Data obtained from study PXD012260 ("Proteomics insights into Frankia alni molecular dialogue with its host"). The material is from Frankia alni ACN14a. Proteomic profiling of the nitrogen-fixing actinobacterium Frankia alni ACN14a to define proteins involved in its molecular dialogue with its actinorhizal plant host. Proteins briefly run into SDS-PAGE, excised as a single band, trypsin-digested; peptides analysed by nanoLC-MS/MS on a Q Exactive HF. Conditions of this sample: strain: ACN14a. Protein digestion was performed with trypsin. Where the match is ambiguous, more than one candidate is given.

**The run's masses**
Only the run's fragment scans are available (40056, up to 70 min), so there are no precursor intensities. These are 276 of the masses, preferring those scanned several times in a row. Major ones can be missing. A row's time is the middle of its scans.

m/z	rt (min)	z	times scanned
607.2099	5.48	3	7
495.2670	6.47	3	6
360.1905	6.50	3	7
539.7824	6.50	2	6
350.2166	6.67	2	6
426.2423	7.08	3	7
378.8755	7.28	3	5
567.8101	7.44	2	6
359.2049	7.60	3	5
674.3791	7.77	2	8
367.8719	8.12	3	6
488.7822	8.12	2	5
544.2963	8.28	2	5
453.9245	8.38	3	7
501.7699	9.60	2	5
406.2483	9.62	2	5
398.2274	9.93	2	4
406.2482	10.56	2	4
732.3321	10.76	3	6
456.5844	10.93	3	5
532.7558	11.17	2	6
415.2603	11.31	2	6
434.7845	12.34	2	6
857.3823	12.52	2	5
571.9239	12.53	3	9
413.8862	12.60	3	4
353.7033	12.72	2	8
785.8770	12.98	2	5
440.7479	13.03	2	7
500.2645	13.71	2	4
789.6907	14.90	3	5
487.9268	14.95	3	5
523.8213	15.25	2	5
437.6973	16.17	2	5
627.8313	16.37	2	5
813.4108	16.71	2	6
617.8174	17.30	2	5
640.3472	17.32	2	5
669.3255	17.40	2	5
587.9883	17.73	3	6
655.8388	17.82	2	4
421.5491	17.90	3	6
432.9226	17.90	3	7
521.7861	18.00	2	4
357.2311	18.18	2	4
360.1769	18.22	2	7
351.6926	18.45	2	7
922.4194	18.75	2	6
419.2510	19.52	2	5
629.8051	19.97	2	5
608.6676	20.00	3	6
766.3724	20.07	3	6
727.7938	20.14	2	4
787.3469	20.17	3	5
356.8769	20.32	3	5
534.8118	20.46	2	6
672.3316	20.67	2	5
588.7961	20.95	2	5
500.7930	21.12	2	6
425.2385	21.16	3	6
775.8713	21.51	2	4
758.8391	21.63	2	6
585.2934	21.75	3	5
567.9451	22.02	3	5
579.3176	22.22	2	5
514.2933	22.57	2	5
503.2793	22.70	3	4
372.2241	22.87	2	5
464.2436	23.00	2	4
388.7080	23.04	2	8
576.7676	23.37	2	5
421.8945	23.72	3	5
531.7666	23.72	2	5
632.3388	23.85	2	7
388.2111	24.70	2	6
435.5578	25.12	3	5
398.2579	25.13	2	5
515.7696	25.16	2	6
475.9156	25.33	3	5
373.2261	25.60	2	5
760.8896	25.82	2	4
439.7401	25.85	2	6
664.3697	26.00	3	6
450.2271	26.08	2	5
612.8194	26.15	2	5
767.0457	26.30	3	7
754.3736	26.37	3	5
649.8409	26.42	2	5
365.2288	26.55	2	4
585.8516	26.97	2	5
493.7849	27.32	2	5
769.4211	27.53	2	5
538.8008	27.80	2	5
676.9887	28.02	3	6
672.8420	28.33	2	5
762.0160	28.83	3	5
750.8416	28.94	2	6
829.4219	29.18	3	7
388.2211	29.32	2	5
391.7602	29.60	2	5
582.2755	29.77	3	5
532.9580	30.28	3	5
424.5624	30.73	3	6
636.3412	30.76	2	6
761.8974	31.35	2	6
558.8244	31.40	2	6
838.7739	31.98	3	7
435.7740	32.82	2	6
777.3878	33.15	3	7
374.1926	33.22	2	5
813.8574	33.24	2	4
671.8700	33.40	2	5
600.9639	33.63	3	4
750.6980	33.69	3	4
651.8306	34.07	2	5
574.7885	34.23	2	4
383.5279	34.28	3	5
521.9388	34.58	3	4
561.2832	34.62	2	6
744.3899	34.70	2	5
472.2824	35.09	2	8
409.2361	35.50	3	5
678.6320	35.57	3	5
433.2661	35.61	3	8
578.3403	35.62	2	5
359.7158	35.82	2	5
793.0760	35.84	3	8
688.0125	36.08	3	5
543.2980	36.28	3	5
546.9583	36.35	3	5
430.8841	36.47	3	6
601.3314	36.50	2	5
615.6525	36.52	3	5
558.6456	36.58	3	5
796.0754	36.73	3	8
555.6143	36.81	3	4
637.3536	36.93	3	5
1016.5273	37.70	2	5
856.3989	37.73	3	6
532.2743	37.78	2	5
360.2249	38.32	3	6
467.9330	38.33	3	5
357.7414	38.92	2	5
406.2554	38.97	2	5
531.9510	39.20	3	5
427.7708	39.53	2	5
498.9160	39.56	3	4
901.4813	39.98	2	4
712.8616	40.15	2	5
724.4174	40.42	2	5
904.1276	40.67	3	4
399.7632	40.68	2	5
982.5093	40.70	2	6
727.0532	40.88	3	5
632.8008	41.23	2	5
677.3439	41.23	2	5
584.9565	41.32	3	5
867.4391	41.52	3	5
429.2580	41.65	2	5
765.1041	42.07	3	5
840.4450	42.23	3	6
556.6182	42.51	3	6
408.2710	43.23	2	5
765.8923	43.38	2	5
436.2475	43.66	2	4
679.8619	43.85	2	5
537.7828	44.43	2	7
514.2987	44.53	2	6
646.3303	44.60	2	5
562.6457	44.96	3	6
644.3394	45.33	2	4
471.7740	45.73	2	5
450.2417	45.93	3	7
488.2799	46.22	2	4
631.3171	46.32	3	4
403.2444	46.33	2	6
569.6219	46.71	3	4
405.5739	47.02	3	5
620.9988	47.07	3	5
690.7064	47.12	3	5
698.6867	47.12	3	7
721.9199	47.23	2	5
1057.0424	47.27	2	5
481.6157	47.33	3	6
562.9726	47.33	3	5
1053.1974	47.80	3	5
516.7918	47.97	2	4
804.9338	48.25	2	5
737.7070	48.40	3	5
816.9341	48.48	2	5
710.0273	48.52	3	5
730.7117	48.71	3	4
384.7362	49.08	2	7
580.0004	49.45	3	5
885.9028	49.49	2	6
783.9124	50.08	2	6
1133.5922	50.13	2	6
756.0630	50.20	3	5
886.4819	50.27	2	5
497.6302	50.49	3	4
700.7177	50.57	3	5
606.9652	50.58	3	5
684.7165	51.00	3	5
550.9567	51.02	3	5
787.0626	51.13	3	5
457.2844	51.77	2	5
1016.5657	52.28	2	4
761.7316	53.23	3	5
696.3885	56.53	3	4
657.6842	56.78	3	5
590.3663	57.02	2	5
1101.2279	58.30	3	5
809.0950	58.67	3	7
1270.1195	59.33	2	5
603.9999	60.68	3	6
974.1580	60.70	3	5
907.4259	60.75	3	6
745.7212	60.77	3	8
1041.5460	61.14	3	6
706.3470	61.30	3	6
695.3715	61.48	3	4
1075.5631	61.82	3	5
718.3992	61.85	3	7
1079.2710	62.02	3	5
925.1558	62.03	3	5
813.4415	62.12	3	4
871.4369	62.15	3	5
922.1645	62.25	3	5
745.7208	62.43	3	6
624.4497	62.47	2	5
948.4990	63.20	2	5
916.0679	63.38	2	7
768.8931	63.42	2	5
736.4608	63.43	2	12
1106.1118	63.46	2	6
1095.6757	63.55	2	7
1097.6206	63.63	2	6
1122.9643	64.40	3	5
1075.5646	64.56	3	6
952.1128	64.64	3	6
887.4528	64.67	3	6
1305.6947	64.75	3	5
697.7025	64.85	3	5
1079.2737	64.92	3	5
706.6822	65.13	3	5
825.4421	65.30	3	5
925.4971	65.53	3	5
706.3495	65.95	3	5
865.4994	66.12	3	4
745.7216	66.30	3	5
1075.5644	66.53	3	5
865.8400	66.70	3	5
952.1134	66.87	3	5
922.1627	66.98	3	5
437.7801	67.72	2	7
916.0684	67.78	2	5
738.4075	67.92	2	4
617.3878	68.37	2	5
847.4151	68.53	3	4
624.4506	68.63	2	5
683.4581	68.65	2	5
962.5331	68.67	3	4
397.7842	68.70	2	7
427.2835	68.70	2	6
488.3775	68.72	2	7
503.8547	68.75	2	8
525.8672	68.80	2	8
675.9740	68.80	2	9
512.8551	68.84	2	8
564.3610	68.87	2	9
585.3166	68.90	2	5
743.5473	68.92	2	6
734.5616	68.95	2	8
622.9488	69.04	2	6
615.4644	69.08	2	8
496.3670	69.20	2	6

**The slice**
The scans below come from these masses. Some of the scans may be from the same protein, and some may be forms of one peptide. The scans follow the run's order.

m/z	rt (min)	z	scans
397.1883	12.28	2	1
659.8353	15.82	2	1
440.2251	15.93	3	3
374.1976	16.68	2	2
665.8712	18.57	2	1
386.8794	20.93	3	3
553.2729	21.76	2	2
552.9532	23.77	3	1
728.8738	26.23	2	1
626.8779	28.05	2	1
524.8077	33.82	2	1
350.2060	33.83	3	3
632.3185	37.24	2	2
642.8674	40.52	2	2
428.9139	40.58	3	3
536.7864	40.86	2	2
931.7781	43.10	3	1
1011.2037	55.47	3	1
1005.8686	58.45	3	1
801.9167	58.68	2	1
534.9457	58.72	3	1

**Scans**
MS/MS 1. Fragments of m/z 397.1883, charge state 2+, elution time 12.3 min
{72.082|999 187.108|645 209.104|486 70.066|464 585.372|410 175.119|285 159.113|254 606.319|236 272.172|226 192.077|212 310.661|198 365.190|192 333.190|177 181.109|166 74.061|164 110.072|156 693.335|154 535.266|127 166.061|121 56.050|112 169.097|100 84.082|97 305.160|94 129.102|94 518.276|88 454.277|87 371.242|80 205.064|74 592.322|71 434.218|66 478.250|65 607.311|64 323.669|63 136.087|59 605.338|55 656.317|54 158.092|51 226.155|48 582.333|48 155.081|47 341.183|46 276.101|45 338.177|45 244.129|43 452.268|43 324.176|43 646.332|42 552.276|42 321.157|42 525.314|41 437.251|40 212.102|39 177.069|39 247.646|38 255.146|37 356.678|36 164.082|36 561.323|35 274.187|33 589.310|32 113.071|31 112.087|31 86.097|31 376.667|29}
Top hit: M(+15.99)GAM(+15.99)VPR - 99%
Source protein: Translation initiation factor IF-2 (infB, Q0RDS4)
Peak annotations: 70.066 (imm P) | 72.082 (imm V) | 112.087 (imm R-NH3) | 158.092 (y1-NH3+) | 175.119 (y1+) | 177.069 (a2+) | 205.064 (b2+) | 212.102 (b3-CH4SO+) | 255.146 (y2-NH3+) | 272.172 (y2+) | 276.101 (b3+) | 323.669 (y6++) | 365.190 (prec-CH4SO++) | 371.242 (y3+) | 454.277 (y4-CH4SO+) | 518.276 (y4+) | 525.314 (y5-CH4SO+) | 582.333 (y6-CH4SO+) | 589.310 (y5+) | 646.332 (y6+)

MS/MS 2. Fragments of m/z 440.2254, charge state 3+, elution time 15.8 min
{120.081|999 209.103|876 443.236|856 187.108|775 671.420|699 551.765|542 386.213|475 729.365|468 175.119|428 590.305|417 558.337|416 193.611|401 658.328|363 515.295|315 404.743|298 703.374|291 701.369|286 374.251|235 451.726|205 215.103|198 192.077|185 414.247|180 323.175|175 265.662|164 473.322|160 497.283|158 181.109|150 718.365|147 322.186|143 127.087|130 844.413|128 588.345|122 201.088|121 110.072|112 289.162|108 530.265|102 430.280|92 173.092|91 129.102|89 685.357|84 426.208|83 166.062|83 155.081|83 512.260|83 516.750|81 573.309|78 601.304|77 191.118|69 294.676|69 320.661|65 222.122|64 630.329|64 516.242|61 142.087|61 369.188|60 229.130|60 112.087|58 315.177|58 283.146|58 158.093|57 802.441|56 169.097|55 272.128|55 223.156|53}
Top hit: GRGGTTAGAFGPGGR - 99%
Source protein: Translation initiation factor IF-2 (infB, Q0RDS4)
Peak annotations: 112.087 (imm R-NH3) | 120.081 (imm F) | 158.093 (y1-NH3+) | 175.119 (y1+) | 193.611 (y4++) | 222.122 (y5++) | 289.162 (y3+) | 320.661 (b8-H2O++) | 369.188 (y4-NH3+) | 386.213 (y4+) | 426.208 (y5-NH3+) | 443.236 (y5+) | 512.260 (b6-H2O+) | 530.265 (b6+) | 573.309 (a7+) | 590.305 (y6+) | 601.304 (b7+) | 630.329 (a8+) | 658.328 (b8+) | 701.369 (a9+) | 718.365 (y8+) | 729.365 (b9+)
Another precursor seems to contribute: AHIQALAR, charge 2, m/z 440.26; its peaks: 209.103 (b2+) | 322.186 (b3+) | 430.280 (y4+) | 558.337 (y5+) | 671.420 (y6+)

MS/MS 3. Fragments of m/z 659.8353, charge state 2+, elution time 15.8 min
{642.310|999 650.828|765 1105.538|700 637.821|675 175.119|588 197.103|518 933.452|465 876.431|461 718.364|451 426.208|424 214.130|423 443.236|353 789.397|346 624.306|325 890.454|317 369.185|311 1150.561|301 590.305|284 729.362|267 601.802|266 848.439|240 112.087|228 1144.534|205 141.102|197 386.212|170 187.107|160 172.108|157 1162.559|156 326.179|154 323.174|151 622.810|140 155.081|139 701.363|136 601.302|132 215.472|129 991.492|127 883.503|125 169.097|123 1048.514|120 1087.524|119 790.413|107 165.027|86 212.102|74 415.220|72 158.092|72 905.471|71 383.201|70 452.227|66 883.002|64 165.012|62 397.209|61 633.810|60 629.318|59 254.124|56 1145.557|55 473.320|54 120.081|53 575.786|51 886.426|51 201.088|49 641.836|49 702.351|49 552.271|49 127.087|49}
The same neutral mass as scan 2, in a different charge state and at about the same time. Recurring here: scan 2's b7+, b9+, y1+, y4+, y5+, y6+ and y8+.
Top hit: GRGGTTAGAFGPGGR - 99%
Source protein: Translation initiation factor IF-2 (infB, Q0RDS4)
Peak annotations: 112.087 (imm R-NH3) | 120.081 (imm F) | 127.087 (int(GP-CO)) | 155.081 (int(GP)) | 158.092 (y1-NH3+) | 175.119 (y1+) | 197.103 (b2-NH3+) | 212.102 (int(GPG)) | 214.130 (b2+) | 254.124 (b3-NH3+) | 369.185 (y4-NH3+) | 386.212 (y4+) | 426.208 (y5-NH3+) | 443.236 (y5+) | 590.305 (y6+) | 601.302 (b7+) | 622.810 (y14-NH3++) | 650.828 (prec-H2O++) | 701.363 (a9+) | 718.364 (y8+) | 729.362 (b9+) | 789.397 (y9+) | 848.439 (a10+) | 876.431 (b10+) | 890.454 (y10+) | 933.452 (b11+) | 991.492 (y11+) | 1048.514 (y12+) | 1087.524 (b13+) | 1105.538 (y13+) | 1144.534 (b14+)

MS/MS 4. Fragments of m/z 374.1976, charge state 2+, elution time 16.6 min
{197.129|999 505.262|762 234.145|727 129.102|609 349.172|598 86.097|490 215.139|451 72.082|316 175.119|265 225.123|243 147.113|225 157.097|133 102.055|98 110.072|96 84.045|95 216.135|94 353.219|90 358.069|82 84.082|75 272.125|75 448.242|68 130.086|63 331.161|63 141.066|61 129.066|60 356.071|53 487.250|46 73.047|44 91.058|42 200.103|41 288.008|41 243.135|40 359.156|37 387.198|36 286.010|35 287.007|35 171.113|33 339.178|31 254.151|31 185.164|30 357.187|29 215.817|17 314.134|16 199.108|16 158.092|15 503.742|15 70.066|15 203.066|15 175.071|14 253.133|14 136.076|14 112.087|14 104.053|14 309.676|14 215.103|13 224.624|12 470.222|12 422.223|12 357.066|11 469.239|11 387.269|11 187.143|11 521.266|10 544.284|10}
Top hit: ELGVDSK - 99%
Source protein: Translation initiation factor IF-2 (infB, Q0RDS4)
Peak annotations: 72.082 (imm V) | 84.045 (imm E-H2O) | 84.082 (imm K-NH3) | 86.097 (imm L/I) | 102.055 (a1+) | 129.102 (y1-H2O+) | 130.086 (y1-NH3+) | 147.113 (y1+) | 157.097 (int(GV)) | 171.113 (int(LG)) | 175.071 (int(DS-CO)) | 203.066 (int(DS)) | 215.103 (int(VD)) | 215.139 (a2+) | 216.135 (y2-H2O+) | 224.624 (y4++) | 225.123 (b2-H2O+) | 234.145 (y2+) | 243.135 (b2+) | 253.133 (y5++) | 272.125 (int(GVD)) | 309.676 (y6++) | 331.161 (y3-H2O+) | 349.172 (y3+) | 359.156 (int(GVDS)) | 448.242 (y4+) | 487.250 (y5-H2O+) | 505.262 (y5+)

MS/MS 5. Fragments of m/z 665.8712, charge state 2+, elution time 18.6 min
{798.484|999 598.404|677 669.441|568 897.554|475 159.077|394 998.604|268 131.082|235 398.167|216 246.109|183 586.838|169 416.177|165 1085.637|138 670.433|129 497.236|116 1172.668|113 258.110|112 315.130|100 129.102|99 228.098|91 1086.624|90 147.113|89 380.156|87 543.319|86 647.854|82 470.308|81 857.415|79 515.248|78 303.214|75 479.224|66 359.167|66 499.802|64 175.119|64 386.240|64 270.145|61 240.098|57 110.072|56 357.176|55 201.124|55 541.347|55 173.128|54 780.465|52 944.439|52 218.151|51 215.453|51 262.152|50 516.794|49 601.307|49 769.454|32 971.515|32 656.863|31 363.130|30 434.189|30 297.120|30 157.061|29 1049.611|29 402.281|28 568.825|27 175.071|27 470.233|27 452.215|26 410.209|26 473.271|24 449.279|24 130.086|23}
Top hit: SASSTVEAPVVRK - 99%
Source protein: Translation initiation factor IF-2 (infB, Q0RDS4)
Peak annotations: 129.102 (y1-H2O+) | 130.086 (y1-NH3+) | 131.082 (a2+) | 147.113 (y1+) | 157.061 (int(SS-H2O)) | 159.077 (b2+) | 173.128 (int(TV-CO)) | 175.071 (int(SS)) | 201.124 (int(TV)) | 228.098 (b3-H2O+) | 246.109 (b3+) | 303.214 (y2+) | 315.130 (b4-H2O+) | 402.281 (y3+) | 416.177 (b5-H2O+) | 434.189 (b5+) | 449.279 (y8++) | 499.802 (y9++) | 515.248 (b6-H2O+) | 543.319 (y10++) | 586.838 (y11++) | 598.404 (y5+) | 656.863 (prec-H2O++) | 669.441 (y6+) | 798.484 (y7+) | 897.554 (y8+) | 998.604 (y9+) | 1085.637 (y10+) | 1172.668 (y11+)

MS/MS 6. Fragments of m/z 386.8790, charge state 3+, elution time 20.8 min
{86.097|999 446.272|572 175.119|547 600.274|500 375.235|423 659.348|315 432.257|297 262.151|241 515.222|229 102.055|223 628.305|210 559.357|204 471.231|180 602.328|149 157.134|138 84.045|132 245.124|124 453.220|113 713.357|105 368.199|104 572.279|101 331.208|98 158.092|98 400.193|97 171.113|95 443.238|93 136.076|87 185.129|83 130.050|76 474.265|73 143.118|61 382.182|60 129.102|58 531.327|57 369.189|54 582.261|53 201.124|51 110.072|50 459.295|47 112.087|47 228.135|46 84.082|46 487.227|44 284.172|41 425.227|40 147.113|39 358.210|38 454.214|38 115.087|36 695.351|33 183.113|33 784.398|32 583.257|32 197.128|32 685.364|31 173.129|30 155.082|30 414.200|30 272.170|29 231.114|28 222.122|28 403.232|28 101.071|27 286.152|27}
Top hit: ERNAELALSR - 99%
Source protein: Translation initiation factor IF-2 (infB, Q0RDS4)
Peak annotations: 84.045 (imm E-H2O) | 86.097 (imm L/I) | 102.055 (a1+) | 112.087 (imm R-NH3) | 157.134 (int(LA-CO)) | 158.092 (y1-NH3+) | 173.129 (int(LS-CO)) | 175.119 (y1+) | 183.113 (int(LS-H2O)) | 185.129 (int(LA)) | 201.124 (int(LS)) | 245.124 (y2-NH3+) | 262.151 (y2+) | 286.152 (b2+) | 358.210 (y3-NH3+) | 375.235 (y3+) | 382.182 (b3-H2O+) | 400.193 (b3+) | 443.238 (a4+) | 446.272 (y4+) | 453.220 (b4-H2O+) | 471.231 (b4+) | 559.357 (y5+) | 572.279 (a5+) | 582.261 (b5-H2O+) | 600.274 (b5+) | 685.364 (a6+) | 695.351 (b6-H2O+) | 713.357 (b6+) | 784.398 (b7+)
Another precursor seems to contribute: LGGAALDR, charge 2, m/z 386.72; its peaks: 171.113 (b2+) | 228.135 (b3+) | 403.232 (y3+) | 474.265 (y4+) | 602.328 (y6+) | 659.348 (y7+)

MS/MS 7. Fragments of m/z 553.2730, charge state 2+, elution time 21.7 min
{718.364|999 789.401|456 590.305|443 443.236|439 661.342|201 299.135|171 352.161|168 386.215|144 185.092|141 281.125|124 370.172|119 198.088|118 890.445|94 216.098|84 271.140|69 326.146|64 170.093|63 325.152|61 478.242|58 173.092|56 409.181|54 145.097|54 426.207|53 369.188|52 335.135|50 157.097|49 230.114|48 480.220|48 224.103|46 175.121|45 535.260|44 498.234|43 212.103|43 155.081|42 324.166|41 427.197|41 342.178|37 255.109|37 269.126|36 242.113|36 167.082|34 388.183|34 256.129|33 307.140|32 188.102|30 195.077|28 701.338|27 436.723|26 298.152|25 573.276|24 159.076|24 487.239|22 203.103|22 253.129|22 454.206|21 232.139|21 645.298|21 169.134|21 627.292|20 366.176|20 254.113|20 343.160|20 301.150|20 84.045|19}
Compared with scan 2, this peptide measures about 213.12 Da lighter. Shared peaks include that scan's y1+, y4+, y5+, y6+ and y8+. Shifted by that mass: that scan's b7+ to 388.183 (b5+ here).
Top hit: GGTTAGAFGPGGR - 99%
Source protein: Translation initiation factor IF-2 (infB, Q0RDS4)
Peak annotations: 145.097 (int(TA-CO)) | 155.081 (int(GP)) | 159.076 (int(GT)) | 173.092 (int(TA)) | 175.121 (y1+) | 185.092 (int(TT-H2O)) | 188.102 (a3+) | 198.088 (b3-H2O+) | 203.103 (int(TT)) | 212.103 (int(GPG)) | 216.098 (b3+) | 230.114 (int(TAG)) | 232.139 (y2+) | 269.126 (int(GPGG)) | 299.135 (b4-H2O+) | 301.150 (int(TAGA)) | 369.188 (y4-NH3+) | 370.172 (b5-H2O+) | 386.215 (y4+) | 388.183 (b5+) | 426.207 (y5-NH3+) | 427.197 (b6-H2O+) | 436.723 (y10-H2O++) | 443.236 (y5+) | 498.234 (b7-H2O+) | 573.276 (y6-NH3+) | 590.305 (y6+) | 645.298 (b8-H2O+) | 661.342 (y7+) | 701.338 (y8-NH3+) | 718.364 (y8+) | 789.401 (y9+) | 890.445 (y10+)

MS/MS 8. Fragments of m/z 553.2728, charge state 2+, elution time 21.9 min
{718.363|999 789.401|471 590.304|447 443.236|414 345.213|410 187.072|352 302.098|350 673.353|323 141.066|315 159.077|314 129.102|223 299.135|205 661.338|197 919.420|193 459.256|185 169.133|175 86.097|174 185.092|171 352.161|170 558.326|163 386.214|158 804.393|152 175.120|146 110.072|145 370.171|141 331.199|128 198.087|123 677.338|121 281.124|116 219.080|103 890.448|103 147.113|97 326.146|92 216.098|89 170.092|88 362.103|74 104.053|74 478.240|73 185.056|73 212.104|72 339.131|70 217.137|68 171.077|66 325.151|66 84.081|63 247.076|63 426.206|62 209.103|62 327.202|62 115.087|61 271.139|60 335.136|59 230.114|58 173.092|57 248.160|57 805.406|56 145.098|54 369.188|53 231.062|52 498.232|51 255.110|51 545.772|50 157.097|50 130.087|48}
The same precursor as scan 7 and at about the same time. Recurring here: scan 7's y1+, y4+, y5+, y6+, y7+, y8+, y9+ and y10+.
Top hit: GGTTAGAFGPGGR - 99%
Source protein: Translation initiation factor IF-2 (infB, Q0RDS4)
Peak annotations: 175.120 (y1+) | 198.087 (b3-H2O+) | 212.104 (int(GPG)) | 216.098 (b3+) | 230.114 (int(TAG)) | 299.135 (b4-H2O+) | 369.188 (y4-NH3+) | 370.171 (b5-H2O+) | 386.214 (y4+) | 426.206 (y5-NH3+) | 443.236 (y5+) | 498.232 (b7-H2O+) | 590.304 (y6+) | 661.338 (y7+) | 718.363 (y8+) | 789.401 (y9+) | 890.448 (y10+)
Another precursor seems to contribute: ADDMDVNPTK, charge 2, m/z 553.25; its peaks: 147.113 (y1+) | 187.072 (b2+) | 248.160 (y2+) | 302.098 (b3+) | 345.213 (y3+) | 459.256 (y4+) | 558.326 (y5+) | 673.353 (y6+) | 804.393 (y7+) | 919.420 (y8+)

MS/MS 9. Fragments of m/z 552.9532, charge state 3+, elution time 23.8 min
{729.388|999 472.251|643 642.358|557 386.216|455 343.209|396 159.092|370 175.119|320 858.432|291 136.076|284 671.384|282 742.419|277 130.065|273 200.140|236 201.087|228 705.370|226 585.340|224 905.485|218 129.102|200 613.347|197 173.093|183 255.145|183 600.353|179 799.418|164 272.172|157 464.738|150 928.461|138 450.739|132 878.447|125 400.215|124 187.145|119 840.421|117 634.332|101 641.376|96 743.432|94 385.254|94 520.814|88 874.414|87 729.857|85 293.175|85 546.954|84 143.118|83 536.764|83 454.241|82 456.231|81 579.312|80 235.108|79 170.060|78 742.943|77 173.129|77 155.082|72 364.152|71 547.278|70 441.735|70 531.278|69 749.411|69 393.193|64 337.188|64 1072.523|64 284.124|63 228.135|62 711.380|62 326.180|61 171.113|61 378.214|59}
Top hit: AKRQEWESGLEAPR - 99%
Source protein: Translation initiation factor IF-2 (infB, Q0RDS4)
Peak annotations: 143.118 (int(GL-CO)) | 159.092 (imm W) | 171.113 (int(GL)) | 175.119 (y1+) | 200.140 (b2+) | 255.145 (y2-NH3+) | 272.172 (y2+) | 293.175 (y5++) | 326.180 (y3-NH3+) | 343.209 (y3+) | 400.215 (b6++) | 454.241 (y4-H2O+) | 464.738 (b7++) | 472.251 (y4+) | 536.764 (b9++) | 546.954 (prec-H2O+++) | 547.278 (prec-NH3+++) | 585.340 (y5+) | 613.347 (b5+) | 642.358 (y6+) | 711.380 (y7-H2O+) | 729.388 (y7+) | 799.418 (b6+) | 840.421 (y8-H2O+) | 858.432 (y8+) | 928.461 (b7+) | 1072.523 (b9+)
Another precursor seems to contribute: AEYAASQPLR, charge 2, m/z 553.29; its peaks: 201.087 (b2+) | 364.152 (b3+) | 385.254 (y3+) | 671.384 (y6+) | 742.419 (y7+) | 905.485 (y8+)

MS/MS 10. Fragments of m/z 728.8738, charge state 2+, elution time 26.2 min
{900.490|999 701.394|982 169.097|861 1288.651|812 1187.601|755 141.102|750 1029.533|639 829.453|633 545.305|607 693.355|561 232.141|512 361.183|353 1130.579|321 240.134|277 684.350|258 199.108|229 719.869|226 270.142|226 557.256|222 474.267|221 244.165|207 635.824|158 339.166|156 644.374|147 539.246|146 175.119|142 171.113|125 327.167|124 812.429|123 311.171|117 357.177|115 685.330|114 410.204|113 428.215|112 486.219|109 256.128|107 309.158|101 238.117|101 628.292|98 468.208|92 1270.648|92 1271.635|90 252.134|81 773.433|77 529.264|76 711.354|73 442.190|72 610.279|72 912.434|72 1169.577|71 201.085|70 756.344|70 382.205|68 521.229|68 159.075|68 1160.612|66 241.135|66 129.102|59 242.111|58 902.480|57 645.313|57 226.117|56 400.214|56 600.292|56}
Top hit: APTGTEAQGVAIEGR - 99%
Source protein: Translation initiation factor IF-2 (infB, Q0RDS4)
Peak annotations: 141.102 (a2+) | 159.075 (int(TG)) | 169.097 (b2+) | 171.113 (int(VA)) | 175.119 (y1+) | 199.108 (int(PT)) | 232.141 (y2+) | 238.117 (int(PTG-H2O)) | 252.134 (b3-H2O+) | 256.128 (int(PTG)) | 270.142 (b3+) | 309.158 (b4-H2O+) | 327.167 (b4+) | 357.177 (int(PTGT)) | 361.183 (y3+) | 410.204 (b5-H2O+) | 428.215 (b5+) | 474.267 (y4+) | 486.219 (int(PTGTE)) | 529.264 (a6+) | 539.246 (b6-H2O+) | 545.305 (y5+) | 557.256 (b6+) | 610.279 (b7-H2O+) | 628.292 (b7+) | 635.824 (y13-H2O++) | 644.374 (y6+) | 684.350 (y14-H2O++) | 693.355 (y14++) | 701.394 (y7+) | 719.869 (prec-H2O++) | 812.429 (y8-NH3+) | 829.453 (y8+) | 900.490 (y9+) | 912.434 (b10+) | 1029.533 (y10+) | 1130.579 (y11+) | 1187.601 (y12+) | 1270.648 (y13-H2O+) | 1288.651 (y13+)

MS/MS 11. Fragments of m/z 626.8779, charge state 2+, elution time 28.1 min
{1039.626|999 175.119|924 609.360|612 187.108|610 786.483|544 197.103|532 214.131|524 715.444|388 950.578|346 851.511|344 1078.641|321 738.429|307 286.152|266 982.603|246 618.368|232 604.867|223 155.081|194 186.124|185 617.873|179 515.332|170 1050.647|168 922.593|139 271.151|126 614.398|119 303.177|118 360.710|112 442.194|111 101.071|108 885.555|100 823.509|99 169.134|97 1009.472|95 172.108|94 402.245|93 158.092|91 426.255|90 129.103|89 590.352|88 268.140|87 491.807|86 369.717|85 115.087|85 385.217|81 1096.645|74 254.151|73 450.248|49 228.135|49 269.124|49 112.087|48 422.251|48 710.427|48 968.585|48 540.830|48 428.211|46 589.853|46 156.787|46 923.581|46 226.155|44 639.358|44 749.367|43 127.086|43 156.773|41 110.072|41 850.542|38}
Top hit: GRGPVATVLVQR - 99%
Source protein: Translation initiation factor IF-2 (infB, Q0RDS4)
Peak annotations: 101.071 (imm Q) | 112.087 (imm R-NH3) | 127.086 (int(GP-CO)) | 155.081 (int(GP)) | 158.092 (y1-NH3+) | 175.119 (y1+) | 197.103 (b2-NH3+) | 214.131 (b2+) | 228.135 (int(VQ)) | 254.151 (int(GPV)) | 271.151 (b3+) | 286.152 (y2-NH3+) | 303.177 (y2+) | 360.710 (b8-H2O++) | 369.717 (b8++) | 385.217 (y3-NH3+) | 402.245 (y3+) | 426.255 (b9++) | 450.248 (b5-NH3+) | 491.807 (y9++) | 515.332 (y4+) | 589.853 (y11-NH3++) | 614.398 (y5+) | 617.873 (prec-H2O++) | 618.368 (prec-NH3++) | 639.358 (b7+) | 710.427 (a8+) | 715.444 (y6+) | 738.429 (b8+) | 786.483 (y7+) | 851.511 (b9+) | 885.555 (y8+) | 950.578 (b10+) | 982.603 (y9+) | 1039.626 (y10+) | 1050.647 (a11+) | 1078.641 (b11+)

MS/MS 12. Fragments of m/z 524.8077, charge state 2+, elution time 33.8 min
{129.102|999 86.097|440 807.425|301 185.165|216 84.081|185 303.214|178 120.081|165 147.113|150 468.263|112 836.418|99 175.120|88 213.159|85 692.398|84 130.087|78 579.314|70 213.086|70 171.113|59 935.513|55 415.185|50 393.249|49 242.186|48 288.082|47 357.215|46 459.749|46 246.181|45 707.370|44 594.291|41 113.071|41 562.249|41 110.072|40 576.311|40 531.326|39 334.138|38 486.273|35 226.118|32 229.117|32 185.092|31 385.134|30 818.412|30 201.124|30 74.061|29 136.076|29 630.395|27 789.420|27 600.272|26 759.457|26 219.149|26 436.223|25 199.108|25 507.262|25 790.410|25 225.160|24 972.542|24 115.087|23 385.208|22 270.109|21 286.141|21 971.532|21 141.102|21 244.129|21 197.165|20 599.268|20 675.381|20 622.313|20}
Top hit: LKDLGEFVK - 99%
Source protein: Translation initiation factor IF-2 (infB, Q0RDS4)
Peak annotations: 84.081 (imm K-NH3) | 86.097 (imm L/I) | 120.081 (imm F) | 129.102 (y1-H2O+) | 130.087 (y1-NH3+) | 147.113 (y1+) | 225.160 (b2-NH3+) | 242.186 (b2+) | 246.181 (y2+) | 286.141 (int(DLG)) | 334.138 (int(GEF)) | 357.215 (b3+) | 393.249 (y3+) | 415.185 (int(DLGE)) | 459.749 (y8-NH3++) | 468.263 (y8++) | 579.314 (y5+) | 692.398 (y6+) | 789.420 (y7-H2O+) | 807.425 (y7+) | 935.513 (y8+)

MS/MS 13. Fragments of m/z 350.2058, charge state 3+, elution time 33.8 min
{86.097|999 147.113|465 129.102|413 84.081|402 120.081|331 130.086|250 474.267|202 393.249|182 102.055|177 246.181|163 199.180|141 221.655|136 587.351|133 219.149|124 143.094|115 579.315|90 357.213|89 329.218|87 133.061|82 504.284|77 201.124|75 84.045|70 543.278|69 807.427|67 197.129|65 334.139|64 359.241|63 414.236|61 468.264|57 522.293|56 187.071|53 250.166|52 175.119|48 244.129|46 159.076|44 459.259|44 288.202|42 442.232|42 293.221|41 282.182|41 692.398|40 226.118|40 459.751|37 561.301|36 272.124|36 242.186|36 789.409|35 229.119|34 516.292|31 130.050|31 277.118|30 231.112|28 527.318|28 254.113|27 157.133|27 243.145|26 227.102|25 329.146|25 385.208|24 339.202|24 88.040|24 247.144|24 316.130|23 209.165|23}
The same neutral mass as scan 12, at another charge and at about the same time. The peaks in common include that scan's b3+, y1+, y2+, y3+, y5+, y6+, y7+ and y8++.
Top hit: LKDLGEFVK - 99%
Source protein: Translation initiation factor IF-2 (infB, Q0RDS4)
Peak annotations: 84.045 (imm E-H2O) | 84.081 (imm K-NH3) | 86.097 (imm L/I) | 88.040 (imm D) | 102.055 (imm E) | 120.081 (imm F) | 129.102 (y1-H2O+) | 130.086 (y1-NH3+) | 147.113 (y1+) | 159.076 (int(GE-CO)) | 187.071 (int(GE)) | 197.129 (y3++) | 201.124 (int(DL-CO)) | 219.149 (int(FV-CO)) | 229.119 (int(DL)) | 242.186 (b2+) | 244.129 (int(KD)) | 246.181 (y2+) | 247.144 (int(FV)) | 277.118 (int(EF)) | 316.130 (int(GEF-H2O)) | 329.218 (a3+) | 334.139 (int(GEF)) | 339.202 (b3-H2O+) | 357.213 (b3+) | 393.249 (y3+) | 414.236 (int(KDLG)) | 459.259 (y8-H2O++) | 459.751 (y8-NH3++) | 468.264 (y8++) | 504.284 (y4-H2O+) | 522.293 (y4+) | 527.318 (b5+) | 561.301 (y5-H2O+) | 579.315 (y5+) | 692.398 (y6+) | 789.409 (y7-H2O+) | 807.427 (y7+)

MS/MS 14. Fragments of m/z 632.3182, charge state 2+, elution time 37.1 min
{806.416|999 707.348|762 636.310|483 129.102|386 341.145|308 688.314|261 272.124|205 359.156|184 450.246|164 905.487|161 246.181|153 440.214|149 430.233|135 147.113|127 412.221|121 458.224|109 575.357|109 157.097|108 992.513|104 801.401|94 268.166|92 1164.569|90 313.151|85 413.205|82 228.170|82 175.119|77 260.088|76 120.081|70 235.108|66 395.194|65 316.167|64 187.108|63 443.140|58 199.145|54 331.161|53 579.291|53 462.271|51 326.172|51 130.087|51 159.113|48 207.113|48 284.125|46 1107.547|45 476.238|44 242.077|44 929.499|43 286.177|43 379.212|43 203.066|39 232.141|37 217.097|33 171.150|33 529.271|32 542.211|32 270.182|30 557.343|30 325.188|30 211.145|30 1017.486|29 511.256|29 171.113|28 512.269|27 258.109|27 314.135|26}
Top hit: VGDSVVAGEAFGR - 99%
Source protein: Translation initiation factor IF-2 (infB, Q0RDS4)
Peak annotations: 120.081 (imm F) | 129.102 (a2+) | 157.097 (b2+) | 159.113 (int(SV-CO)) | 171.113 (int(VA)) | 171.150 (int(VV-CO)) | 175.119 (y1+) | 187.108 (int(SV)) | 199.145 (int(VV)) | 203.066 (int(DS)) | 232.141 (y2+) | 242.077 (int(GDS-H2O)) | 258.109 (int(AGE)) | 260.088 (int(GDS)) | 268.166 (int(SVV-H2O)) | 270.182 (int(VVA)) | 272.124 (b3+) | 286.177 (int(SVV)) | 331.161 (a4+) | 341.145 (b4-H2O+) | 359.156 (b4+) | 379.212 (y3+) | 395.194 (y8-NH3++) | 430.233 (a5+) | 440.214 (b5-H2O+) | 450.246 (y4+) | 458.224 (b5+) | 579.291 (y5+) | 636.310 (y6+) | 707.348 (y7+) | 806.416 (y8+) | 905.487 (y9+) | 992.513 (y10+) | 1107.547 (y11+) | 1164.569 (y12+)

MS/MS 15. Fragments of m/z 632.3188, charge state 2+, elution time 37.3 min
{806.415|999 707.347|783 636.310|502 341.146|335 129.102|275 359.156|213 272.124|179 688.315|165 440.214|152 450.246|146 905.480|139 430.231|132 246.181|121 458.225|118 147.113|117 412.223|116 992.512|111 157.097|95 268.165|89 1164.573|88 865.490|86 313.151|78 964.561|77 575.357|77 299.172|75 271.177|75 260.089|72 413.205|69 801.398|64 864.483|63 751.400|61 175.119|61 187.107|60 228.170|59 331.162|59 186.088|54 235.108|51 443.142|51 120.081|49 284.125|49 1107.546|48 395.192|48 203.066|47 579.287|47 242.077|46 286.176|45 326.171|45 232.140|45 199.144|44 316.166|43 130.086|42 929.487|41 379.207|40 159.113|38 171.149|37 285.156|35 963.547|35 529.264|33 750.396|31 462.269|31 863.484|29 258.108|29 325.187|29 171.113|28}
The same precursor as scan 14 and at about the same time. The peaks in common include scan 14's y5+, y6+, y7+, y8+, y9+, y10+, y11+ and y12+.
Top hit: VGDSVVAGEAFGR - 99%
Source protein: Translation initiation factor IF-2 (infB, Q0RDS4)
Peak annotations: 120.081 (imm F) | 129.102 (a2+) | 157.097 (b2+) | 159.113 (int(SV-CO)) | 171.113 (int(VA)) | 171.149 (int(VV-CO)) | 175.119 (y1+) | 187.107 (int(SV)) | 199.144 (int(VV)) | 203.066 (int(DS)) | 232.140 (y2+) | 242.077 (int(GDS-H2O)) | 258.108 (int(AGE)) | 260.089 (int(GDS)) | 268.165 (int(SVV-H2O)) | 272.124 (b3+) | 286.176 (int(SVV)) | 331.162 (a4+) | 341.146 (b4-H2O+) | 359.156 (b4+) | 379.207 (y3+) | 430.231 (a5+) | 440.214 (b5-H2O+) | 450.246 (y4+) | 458.225 (b5+) | 579.287 (y5+) | 636.310 (y6+) | 707.347 (y7+) | 806.415 (y8+) | 905.480 (y9+) | 992.512 (y10+) | 1107.546 (y11+) | 1164.573 (y12+)
Another precursor seems to contribute: GGAIVLTSSSAGLK, charge 2, m/z 630.86; its peaks: 147.113 (y1+) | 186.088 (b3+) | 299.172 (b4+) | 750.396 (y8+) | 863.484 (y9+)

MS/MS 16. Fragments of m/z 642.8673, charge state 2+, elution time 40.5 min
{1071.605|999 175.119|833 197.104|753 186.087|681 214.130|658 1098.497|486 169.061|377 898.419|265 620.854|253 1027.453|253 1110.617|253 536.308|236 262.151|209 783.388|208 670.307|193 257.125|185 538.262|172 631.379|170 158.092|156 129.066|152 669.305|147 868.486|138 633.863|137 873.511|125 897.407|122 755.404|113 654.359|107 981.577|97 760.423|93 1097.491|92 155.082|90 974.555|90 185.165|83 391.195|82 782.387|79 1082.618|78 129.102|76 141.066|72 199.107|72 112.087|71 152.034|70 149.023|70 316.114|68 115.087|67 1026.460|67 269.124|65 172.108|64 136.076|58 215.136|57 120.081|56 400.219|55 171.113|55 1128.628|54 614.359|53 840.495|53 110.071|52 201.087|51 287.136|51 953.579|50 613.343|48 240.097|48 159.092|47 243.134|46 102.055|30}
Top hit: GRPTLETILER - 99%
Source protein: Translation initiation factor IF-2 (infB, Q0RDS4)
Peak annotations: 102.055 (imm E) | 112.087 (imm R-NH3) | 158.092 (y1-NH3+) | 171.113 (int(PT-CO)) | 175.119 (y1+) | 197.104 (b2-NH3+) | 199.107 (int(PT)) | 214.130 (b2+) | 215.136 (b2+ M+1) | 243.134 (int(LE)) | 287.136 (y2-NH3+) | 400.219 (y3-NH3+) | 536.308 (y9++) | 614.359 (y10++) | 631.379 (y5+) | 633.863 (prec-H2O++) | 654.359 (b6+) | 755.404 (b7+) | 760.423 (y6+) | 840.495 (a8+) | 868.486 (b8+) | 873.511 (y7+) | 953.579 (a9+) | 974.555 (y8+) | 981.577 (b9+) | 1071.605 (y9+) | 1082.618 (a10+) | 1110.617 (b10+)
Another precursor seems to contribute: GQAEDLMFESR, charge 2, m/z 641.79; its peaks: 186.087 (b2+) | 257.125 (b3+) | 262.151 (y2+) | 391.195 (y3+) | 538.262 (y4+) | 669.305 (y5+) | 782.387 (y6+) | 1026.460 (y8+) | 1097.491 (y9+)

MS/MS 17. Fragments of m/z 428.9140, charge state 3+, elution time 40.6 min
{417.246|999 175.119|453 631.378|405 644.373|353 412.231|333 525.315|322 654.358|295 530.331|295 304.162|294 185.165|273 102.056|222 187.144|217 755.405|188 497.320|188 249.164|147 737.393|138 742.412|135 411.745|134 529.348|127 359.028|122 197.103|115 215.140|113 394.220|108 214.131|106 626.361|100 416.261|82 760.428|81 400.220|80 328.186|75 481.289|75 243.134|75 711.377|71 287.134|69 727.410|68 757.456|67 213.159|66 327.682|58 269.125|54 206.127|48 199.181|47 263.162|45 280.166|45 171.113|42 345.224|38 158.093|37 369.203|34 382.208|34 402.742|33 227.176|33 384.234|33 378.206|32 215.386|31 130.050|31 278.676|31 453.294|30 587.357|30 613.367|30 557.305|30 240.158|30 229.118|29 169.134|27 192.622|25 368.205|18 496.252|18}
Same neutral mass as scan 16, at another charge and at about the same time. The peaks in common include scan 16's b2+, b6+, b7+, y1+, y5+ and y6+.
Top hit: GRPTLETILER - 99%
Source protein: Translation initiation factor IF-2 (infB, Q0RDS4)
Peak annotations: 102.056 (imm E) | 158.093 (y1-NH3+) | 175.119 (y1+) | 187.144 (int(TL-CO)) | 197.103 (b2-NH3+) | 199.181 (int(IL-CO)) | 214.131 (b2+) | 215.140 (int(TL)) | 227.176 (int(IL)) | 243.134 (int(LE)) | 263.162 (b5++) | 287.134 (y2-NH3+) | 304.162 (y2+) | 327.682 (b6++) | 369.203 (b7-H2O++) | 378.206 (b7++) | 384.234 (a4+) | 394.220 (b4-H2O+) | 400.220 (y3-NH3+) | 412.231 (b4+) | 417.246 (y3+) | 497.320 (a5+) | 525.315 (b5+) | 530.331 (y4+) | 613.367 (y5-H2O+) | 626.361 (a6+) | 631.378 (y5+) | 654.358 (b6+) | 727.410 (a7+) | 737.393 (b7-H2O+) | 742.412 (y6-H2O+) | 755.405 (b7+) | 760.428 (y6+)

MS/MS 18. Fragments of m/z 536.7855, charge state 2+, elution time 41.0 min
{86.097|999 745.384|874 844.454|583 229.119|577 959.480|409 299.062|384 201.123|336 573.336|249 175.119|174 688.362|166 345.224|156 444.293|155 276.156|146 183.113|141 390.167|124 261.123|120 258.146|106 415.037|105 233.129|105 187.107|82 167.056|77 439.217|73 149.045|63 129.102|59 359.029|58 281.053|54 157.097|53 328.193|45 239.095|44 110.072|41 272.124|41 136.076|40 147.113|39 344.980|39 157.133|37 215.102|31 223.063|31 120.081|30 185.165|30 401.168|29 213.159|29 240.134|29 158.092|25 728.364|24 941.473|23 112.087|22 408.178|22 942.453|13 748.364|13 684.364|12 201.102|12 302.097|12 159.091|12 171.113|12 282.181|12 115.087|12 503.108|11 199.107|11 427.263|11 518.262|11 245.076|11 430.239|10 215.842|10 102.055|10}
Top hit: IDVGDEVGLR - 99%
Source protein: Translation initiation factor IF-2 (infB, Q0RDS4)
Peak annotations: 86.097 (imm L/I) | 102.055 (imm E) | 112.087 (imm R-NH3) | 129.102 (int(VG-CO)) | 157.097 (int(VG)) | 158.092 (y1-NH3+) | 171.113 (int(GL)) | 175.119 (y1+) | 187.107 (int(DV-CO)) | 201.123 (a2+) | 215.102 (int(DV)) | 229.119 (b2+) | 245.076 (int(DE)) | 272.124 (int(DVG)) | 302.097 (int(GDE)) | 345.224 (y3+) | 401.168 (int(VGDE)) | 427.263 (y4-NH3+) | 444.293 (y4+) | 573.336 (y5+) | 688.362 (y6+) | 728.364 (y7-NH3+) | 745.384 (y7+) | 844.454 (y8+) | 941.473 (y9-H2O+) | 942.453 (y9-NH3+) | 959.480 (y9+)

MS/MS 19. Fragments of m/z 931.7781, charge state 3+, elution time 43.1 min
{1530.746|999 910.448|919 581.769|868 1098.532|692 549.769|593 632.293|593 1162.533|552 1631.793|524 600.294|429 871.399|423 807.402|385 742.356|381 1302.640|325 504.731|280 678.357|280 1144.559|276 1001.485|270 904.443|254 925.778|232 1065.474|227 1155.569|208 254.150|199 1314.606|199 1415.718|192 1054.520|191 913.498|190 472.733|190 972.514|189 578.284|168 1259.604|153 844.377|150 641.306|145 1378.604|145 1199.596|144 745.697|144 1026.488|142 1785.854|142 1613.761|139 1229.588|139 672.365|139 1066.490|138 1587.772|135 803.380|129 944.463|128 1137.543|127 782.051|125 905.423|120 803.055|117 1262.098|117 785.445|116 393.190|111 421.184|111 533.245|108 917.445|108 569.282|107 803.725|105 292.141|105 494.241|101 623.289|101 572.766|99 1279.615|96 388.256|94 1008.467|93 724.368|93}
Top hit: ATVDGDERPITFIDTPGHETFTAM(+15.99)R - 99%
Source protein: Translation initiation factor IF-2 (infB, Q0RDS4)
Peak annotations: 254.150 (b3-H2O+) | 292.141 (int(PGH)) | 393.190 (y3+) | 421.184 (int(PGHE)) | 472.733 (y8-CH4SO++) | 494.241 (y4+) | 504.731 (y8++) | 533.245 (y9++) | 549.769 (y10-CH4SO++) | 569.282 (b11-H2O++) | 572.766 (y10-H2O++) | 578.284 (b11++) | 581.769 (y10++) | 600.294 (y11-CH4SO++) | 623.289 (y5-H2O+) | 632.293 (y11++) | 641.306 (y5+) | 678.357 (y6-CH4SO+) | 742.356 (y6+) | 807.402 (b15-H2O++) | 844.377 (b8+) | 871.399 (y7+) | 910.448 (prec-CH4SO+++) | 925.778 (prec-H2O+++) | 944.463 (y8-CH4SO+) | 1001.485 (y9-CH4SO+) | 1008.467 (y8+) | 1026.488 (b19++) | 1054.520 (b10+) | 1065.474 (y9+) | 1098.532 (y10-CH4SO+) | 1137.543 (b11-H2O+) | 1155.569 (b11+) | 1162.533 (y10+) | 1302.640 (b12+) | 1314.606 (y12-CH4SO+) | 1378.604 (y12+) | 1415.718 (b13+) | 1530.746 (b14+) | 1613.761 (b15-H2O+) | 1631.793 (b15+) | 1785.854 (b17+)

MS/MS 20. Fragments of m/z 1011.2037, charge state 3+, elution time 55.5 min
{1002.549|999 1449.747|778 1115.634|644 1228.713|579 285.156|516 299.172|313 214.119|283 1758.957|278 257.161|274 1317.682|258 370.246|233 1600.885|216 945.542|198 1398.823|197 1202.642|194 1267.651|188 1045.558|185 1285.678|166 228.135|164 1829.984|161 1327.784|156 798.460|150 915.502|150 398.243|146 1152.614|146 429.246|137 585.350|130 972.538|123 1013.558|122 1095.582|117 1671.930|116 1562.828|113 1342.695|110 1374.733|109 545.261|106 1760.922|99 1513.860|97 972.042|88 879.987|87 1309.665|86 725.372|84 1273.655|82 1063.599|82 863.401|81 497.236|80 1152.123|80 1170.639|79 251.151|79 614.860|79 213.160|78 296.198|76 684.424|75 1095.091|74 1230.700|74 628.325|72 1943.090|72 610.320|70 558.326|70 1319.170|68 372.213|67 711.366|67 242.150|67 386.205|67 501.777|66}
Top hit: GVGAITETNVM(+15.99)LASASDAVIIGFNVRPQGK - 99%
Source protein: Translation initiation factor IF-2 (infB, Q0RDS4)
Peak annotations: 213.160 (int(VI)) | 214.119 (b3+) | 228.135 (int(VGA)) | 242.150 (int(GAI)) | 257.161 (a4+) | 285.156 (b4+) | 370.246 (a5+) | 398.243 (b5+) | 429.246 (y4+) | 501.777 (y9++) | 558.326 (y10++) | 585.350 (y5+) | 610.320 (b7-H2O+) | 614.860 (y11++) | 628.325 (b7+) | 684.424 (y6+) | 711.366 (b8-H2O+) | 798.460 (y7+) | 879.987 (y17++) | 915.502 (y18++) | 945.542 (y8+) | 972.042 (y19++) | 972.538 (y19++ M+1) | 1002.549 (y9+) | 1013.558 (y20-CH4SO++) | 1045.558 (y20++) | 1095.091 (y21++) | 1115.634 (y10+) | 1152.123 (y22++) | 1170.639 (y23-CH4SO++) | 1202.642 (y23++) | 1228.713 (y11+) | 1273.655 (b13+) | 1285.678 (y25-CH4SO++) | 1317.682 (y25++) | 1327.784 (y12+) | 1398.823 (y13+) | 1513.860 (y14+) | 1600.885 (y15+) | 1671.930 (y16+) | 1758.957 (y17+) | 1829.984 (y18+) | 1943.090 (y19+)

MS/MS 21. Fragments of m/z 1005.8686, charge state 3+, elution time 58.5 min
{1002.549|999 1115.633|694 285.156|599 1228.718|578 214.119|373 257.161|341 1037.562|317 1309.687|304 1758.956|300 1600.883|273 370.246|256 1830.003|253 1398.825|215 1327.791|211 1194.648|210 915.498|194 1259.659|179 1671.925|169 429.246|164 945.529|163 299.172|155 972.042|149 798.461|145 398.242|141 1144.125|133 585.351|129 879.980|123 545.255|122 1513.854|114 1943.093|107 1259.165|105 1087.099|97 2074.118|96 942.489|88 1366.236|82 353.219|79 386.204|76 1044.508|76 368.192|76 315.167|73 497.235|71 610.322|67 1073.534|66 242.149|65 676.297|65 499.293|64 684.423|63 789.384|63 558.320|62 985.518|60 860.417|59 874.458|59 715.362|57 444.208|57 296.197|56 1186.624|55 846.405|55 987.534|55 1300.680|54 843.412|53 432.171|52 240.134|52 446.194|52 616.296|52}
Compared with scan 20, this peptide measures about 16.01 Da lighter. Shared peaks include that scan's y15+, y16+, y17+, y17++, y18+, y18++, y19+ and y19++. Moved by the same mass, divided by the ion's charge: scan 20's y20++ to 1037.562, y21++ to 1087.099, y22++ to 1144.125, y23++ to 1194.648, y25++ to 1309.687.
Top hit: GVGAITETNVMLASASDAVIIGFNVRPQGK - 99%
Source protein: Translation initiation factor IF-2 (infB, Q0RDS4)
Peak annotations: 214.119 (b3+) | 242.149 (int(GAI)) | 257.161 (a4+) | 285.156 (b4+) | 315.167 (y3-NH3+) | 370.246 (a5+) | 398.242 (b5+) | 429.246 (y4+) | 444.208 (int(ETNV)) | 499.293 (b6+) | 558.320 (y10++) | 585.351 (y5+) | 610.322 (b7-H2O+) | 684.423 (y6+) | 798.461 (y7+) | 843.412 (b9+) | 879.980 (y17++) | 915.498 (y18++) | 942.489 (b10+) | 945.529 (y8+) | 972.042 (y19++) | 985.518 (y9-NH3+) | 1002.549 (y9+) | 1037.562 (y20++) | 1073.534 (b11+) | 1087.099 (y21++) | 1115.633 (y10+) | 1144.125 (y22++) | 1186.624 (b12+) | 1194.648 (y23++) | 1228.718 (y11+) | 1259.165 (y24++) | 1259.659 (y24++ M+1) | 1300.680 (y25-H2O++) | 1309.687 (y25++) | 1327.791 (y12+) | 1366.236 (y26++) | 1398.825 (y13+) | 1513.854 (y14+) | 1600.883 (y15+) | 1671.925 (y16+) | 1758.956 (y17+) | 1830.003 (y18+) | 1943.093 (y19+) | 2074.118 (y20+)

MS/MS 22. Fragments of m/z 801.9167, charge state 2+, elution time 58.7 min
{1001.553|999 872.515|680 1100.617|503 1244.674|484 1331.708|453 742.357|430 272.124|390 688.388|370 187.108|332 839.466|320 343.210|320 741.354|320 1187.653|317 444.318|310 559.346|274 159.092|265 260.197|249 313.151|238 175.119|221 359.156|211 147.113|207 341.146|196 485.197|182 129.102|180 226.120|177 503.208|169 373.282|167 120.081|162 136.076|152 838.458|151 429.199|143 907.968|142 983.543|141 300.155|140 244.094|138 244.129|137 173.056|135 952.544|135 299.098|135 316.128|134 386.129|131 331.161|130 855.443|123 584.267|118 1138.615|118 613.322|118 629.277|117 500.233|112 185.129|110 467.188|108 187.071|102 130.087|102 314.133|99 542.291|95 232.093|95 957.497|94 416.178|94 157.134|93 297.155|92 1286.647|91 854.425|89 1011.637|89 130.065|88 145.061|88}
Top hit: GDVSGSVEALEDALLK - 99%
Source protein: Translation initiation factor IF-2 (infB, Q0RDS4)
Peak annotations: 129.102 (y1-H2O+) | 130.087 (y1-NH3+) | 145.061 (a2+) | 147.113 (y1+) | 157.134 (int(AL-CO)) | 173.056 (b2+) | 185.129 (int(AL)) | 187.071 (int(DA)) | 187.108 (int(VS)) | 232.093 (int(SGS)) | 244.129 (a3+) | 260.197 (y2+) | 272.124 (b3+) | 300.155 (int(VEA)) | 331.161 (a4+) | 341.146 (b4-H2O+) | 359.156 (b4+) | 373.282 (y3+) | 416.178 (b5+) | 429.199 (int(ALED)) | 444.318 (y4+) | 485.197 (b6-H2O+) | 503.208 (b6+) | 559.346 (y5+) | 584.267 (b7-H2O+) | 688.388 (y6+) | 872.515 (y8+) | 983.543 (y9-H2O+) | 1001.553 (y9+) | 1100.617 (y10+) | 1187.653 (y11+) | 1244.674 (y12+) | 1331.708 (y13+)

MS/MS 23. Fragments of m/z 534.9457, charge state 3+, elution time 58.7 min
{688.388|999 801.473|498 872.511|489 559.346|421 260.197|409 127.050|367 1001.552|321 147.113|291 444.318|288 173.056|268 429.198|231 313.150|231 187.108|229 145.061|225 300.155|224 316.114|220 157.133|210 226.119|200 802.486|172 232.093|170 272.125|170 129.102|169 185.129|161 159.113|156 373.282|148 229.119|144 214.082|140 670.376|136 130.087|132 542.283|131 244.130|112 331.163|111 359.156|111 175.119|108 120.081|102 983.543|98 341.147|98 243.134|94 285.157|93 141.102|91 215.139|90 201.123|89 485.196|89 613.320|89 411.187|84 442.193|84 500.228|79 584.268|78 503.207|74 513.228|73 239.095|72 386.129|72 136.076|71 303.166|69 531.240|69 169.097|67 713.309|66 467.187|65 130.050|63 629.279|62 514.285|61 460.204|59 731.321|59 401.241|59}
Same neutral mass as scan 22, at another charge and at about the same time. Shared peaks include scan 22's y1+, y2+, y3+, y4+, y5+, y6+, y8+ and y9+.
Top hit: GDVSGSVEALEDALLK - 99%
Source protein: Translation initiation factor IF-2 (infB, Q0RDS4)
Peak annotations: 129.102 (y1-H2O+) | 130.087 (y1-NH3+) | 145.061 (a2+) | 147.113 (y1+) | 157.133 (int(AL-CO)) | 159.113 (int(VS-CO)) | 169.097 (int(VS-H2O)) | 173.056 (b2+) | 185.129 (int(AL)) | 187.108 (int(VS)) | 201.123 (int(VE-CO)) | 214.082 (int(SGS-H2O)) | 215.139 (int(LE-CO)) | 229.119 (int(VE)) | 232.093 (int(SGS)) | 243.134 (int(LE)) | 244.130 (a3+) | 260.197 (y2+) | 272.125 (b3+) | 300.155 (int(VEA)) | 316.114 (int(EDA)) | 331.163 (a4+) | 341.147 (b4-H2O+) | 359.156 (b4+) | 373.282 (y3+) | 401.241 (y7++) | 429.198 (int(ALED)) | 444.318 (y4+) | 485.196 (b6-H2O+) | 503.207 (b6+) | 559.346 (y5+) | 584.268 (b7-H2O+) | 670.376 (y6-H2O+) | 688.388 (y6+) | 713.309 (b8-H2O+) | 731.321 (b8+) | 801.473 (y7+) | 872.511 (y8+) | 983.543 (y9-H2O+) | 1001.552 (y9+)

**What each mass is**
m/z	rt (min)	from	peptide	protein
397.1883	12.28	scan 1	M(+15.99)GAM(+15.99)VPR	infB
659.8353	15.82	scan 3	GRGGTTAGAFGPGGR	infB
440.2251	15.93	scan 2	GRGGTTAGAFGPGGR	infB
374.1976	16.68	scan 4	ELGVDSK	infB
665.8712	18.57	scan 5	SASSTVEAPVVRK	infB
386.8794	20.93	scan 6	ERNAELALSR	infB
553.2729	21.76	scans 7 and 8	GGTTAGAFGPGGR	infB
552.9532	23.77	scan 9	AKRQEWESGLEAPR	infB
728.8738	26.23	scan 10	APTGTEAQGVAIEGR	infB
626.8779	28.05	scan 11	GRGPVATVLVQR	infB
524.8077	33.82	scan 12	LKDLGEFVK	infB
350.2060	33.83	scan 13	LKDLGEFVK	infB
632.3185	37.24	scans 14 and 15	VGDSVVAGEAFGR	infB
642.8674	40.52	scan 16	GRPTLETILER	infB
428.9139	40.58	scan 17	GRPTLETILER	infB
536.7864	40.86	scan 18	IDVGDEVGLR	infB
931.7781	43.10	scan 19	ATVDGDERPITFIDTPGHETFTAM(+15.99)R	infB
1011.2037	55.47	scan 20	GVGAITETNVM(+15.99)LASASDAVIIGFNVRPQGK	infB
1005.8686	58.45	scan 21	GVGAITETNVMLASASDAVIIGFNVRPQGK	infB
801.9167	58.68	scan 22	GDVSGSVEALEDALLK	infB
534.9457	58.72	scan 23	GDVSGSVEALEDALLK	infB

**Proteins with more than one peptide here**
- Scans 1, 2, 3, 4, 5, 6, 7, 8, 9, 10, 11, 12, 13, 14, 15, 16, 17, 18, 19, 20, 21, 22 and 23: 16 peptides of Translation initiation factor IF-2 (infB, Q0RDS4). These scans cover residues 13-19, 25-46, 374-388, 400-420, 560-584, 689-703, 707-718, 723-735, 791-811, 826-851 and 856-885 of its 1021 residues.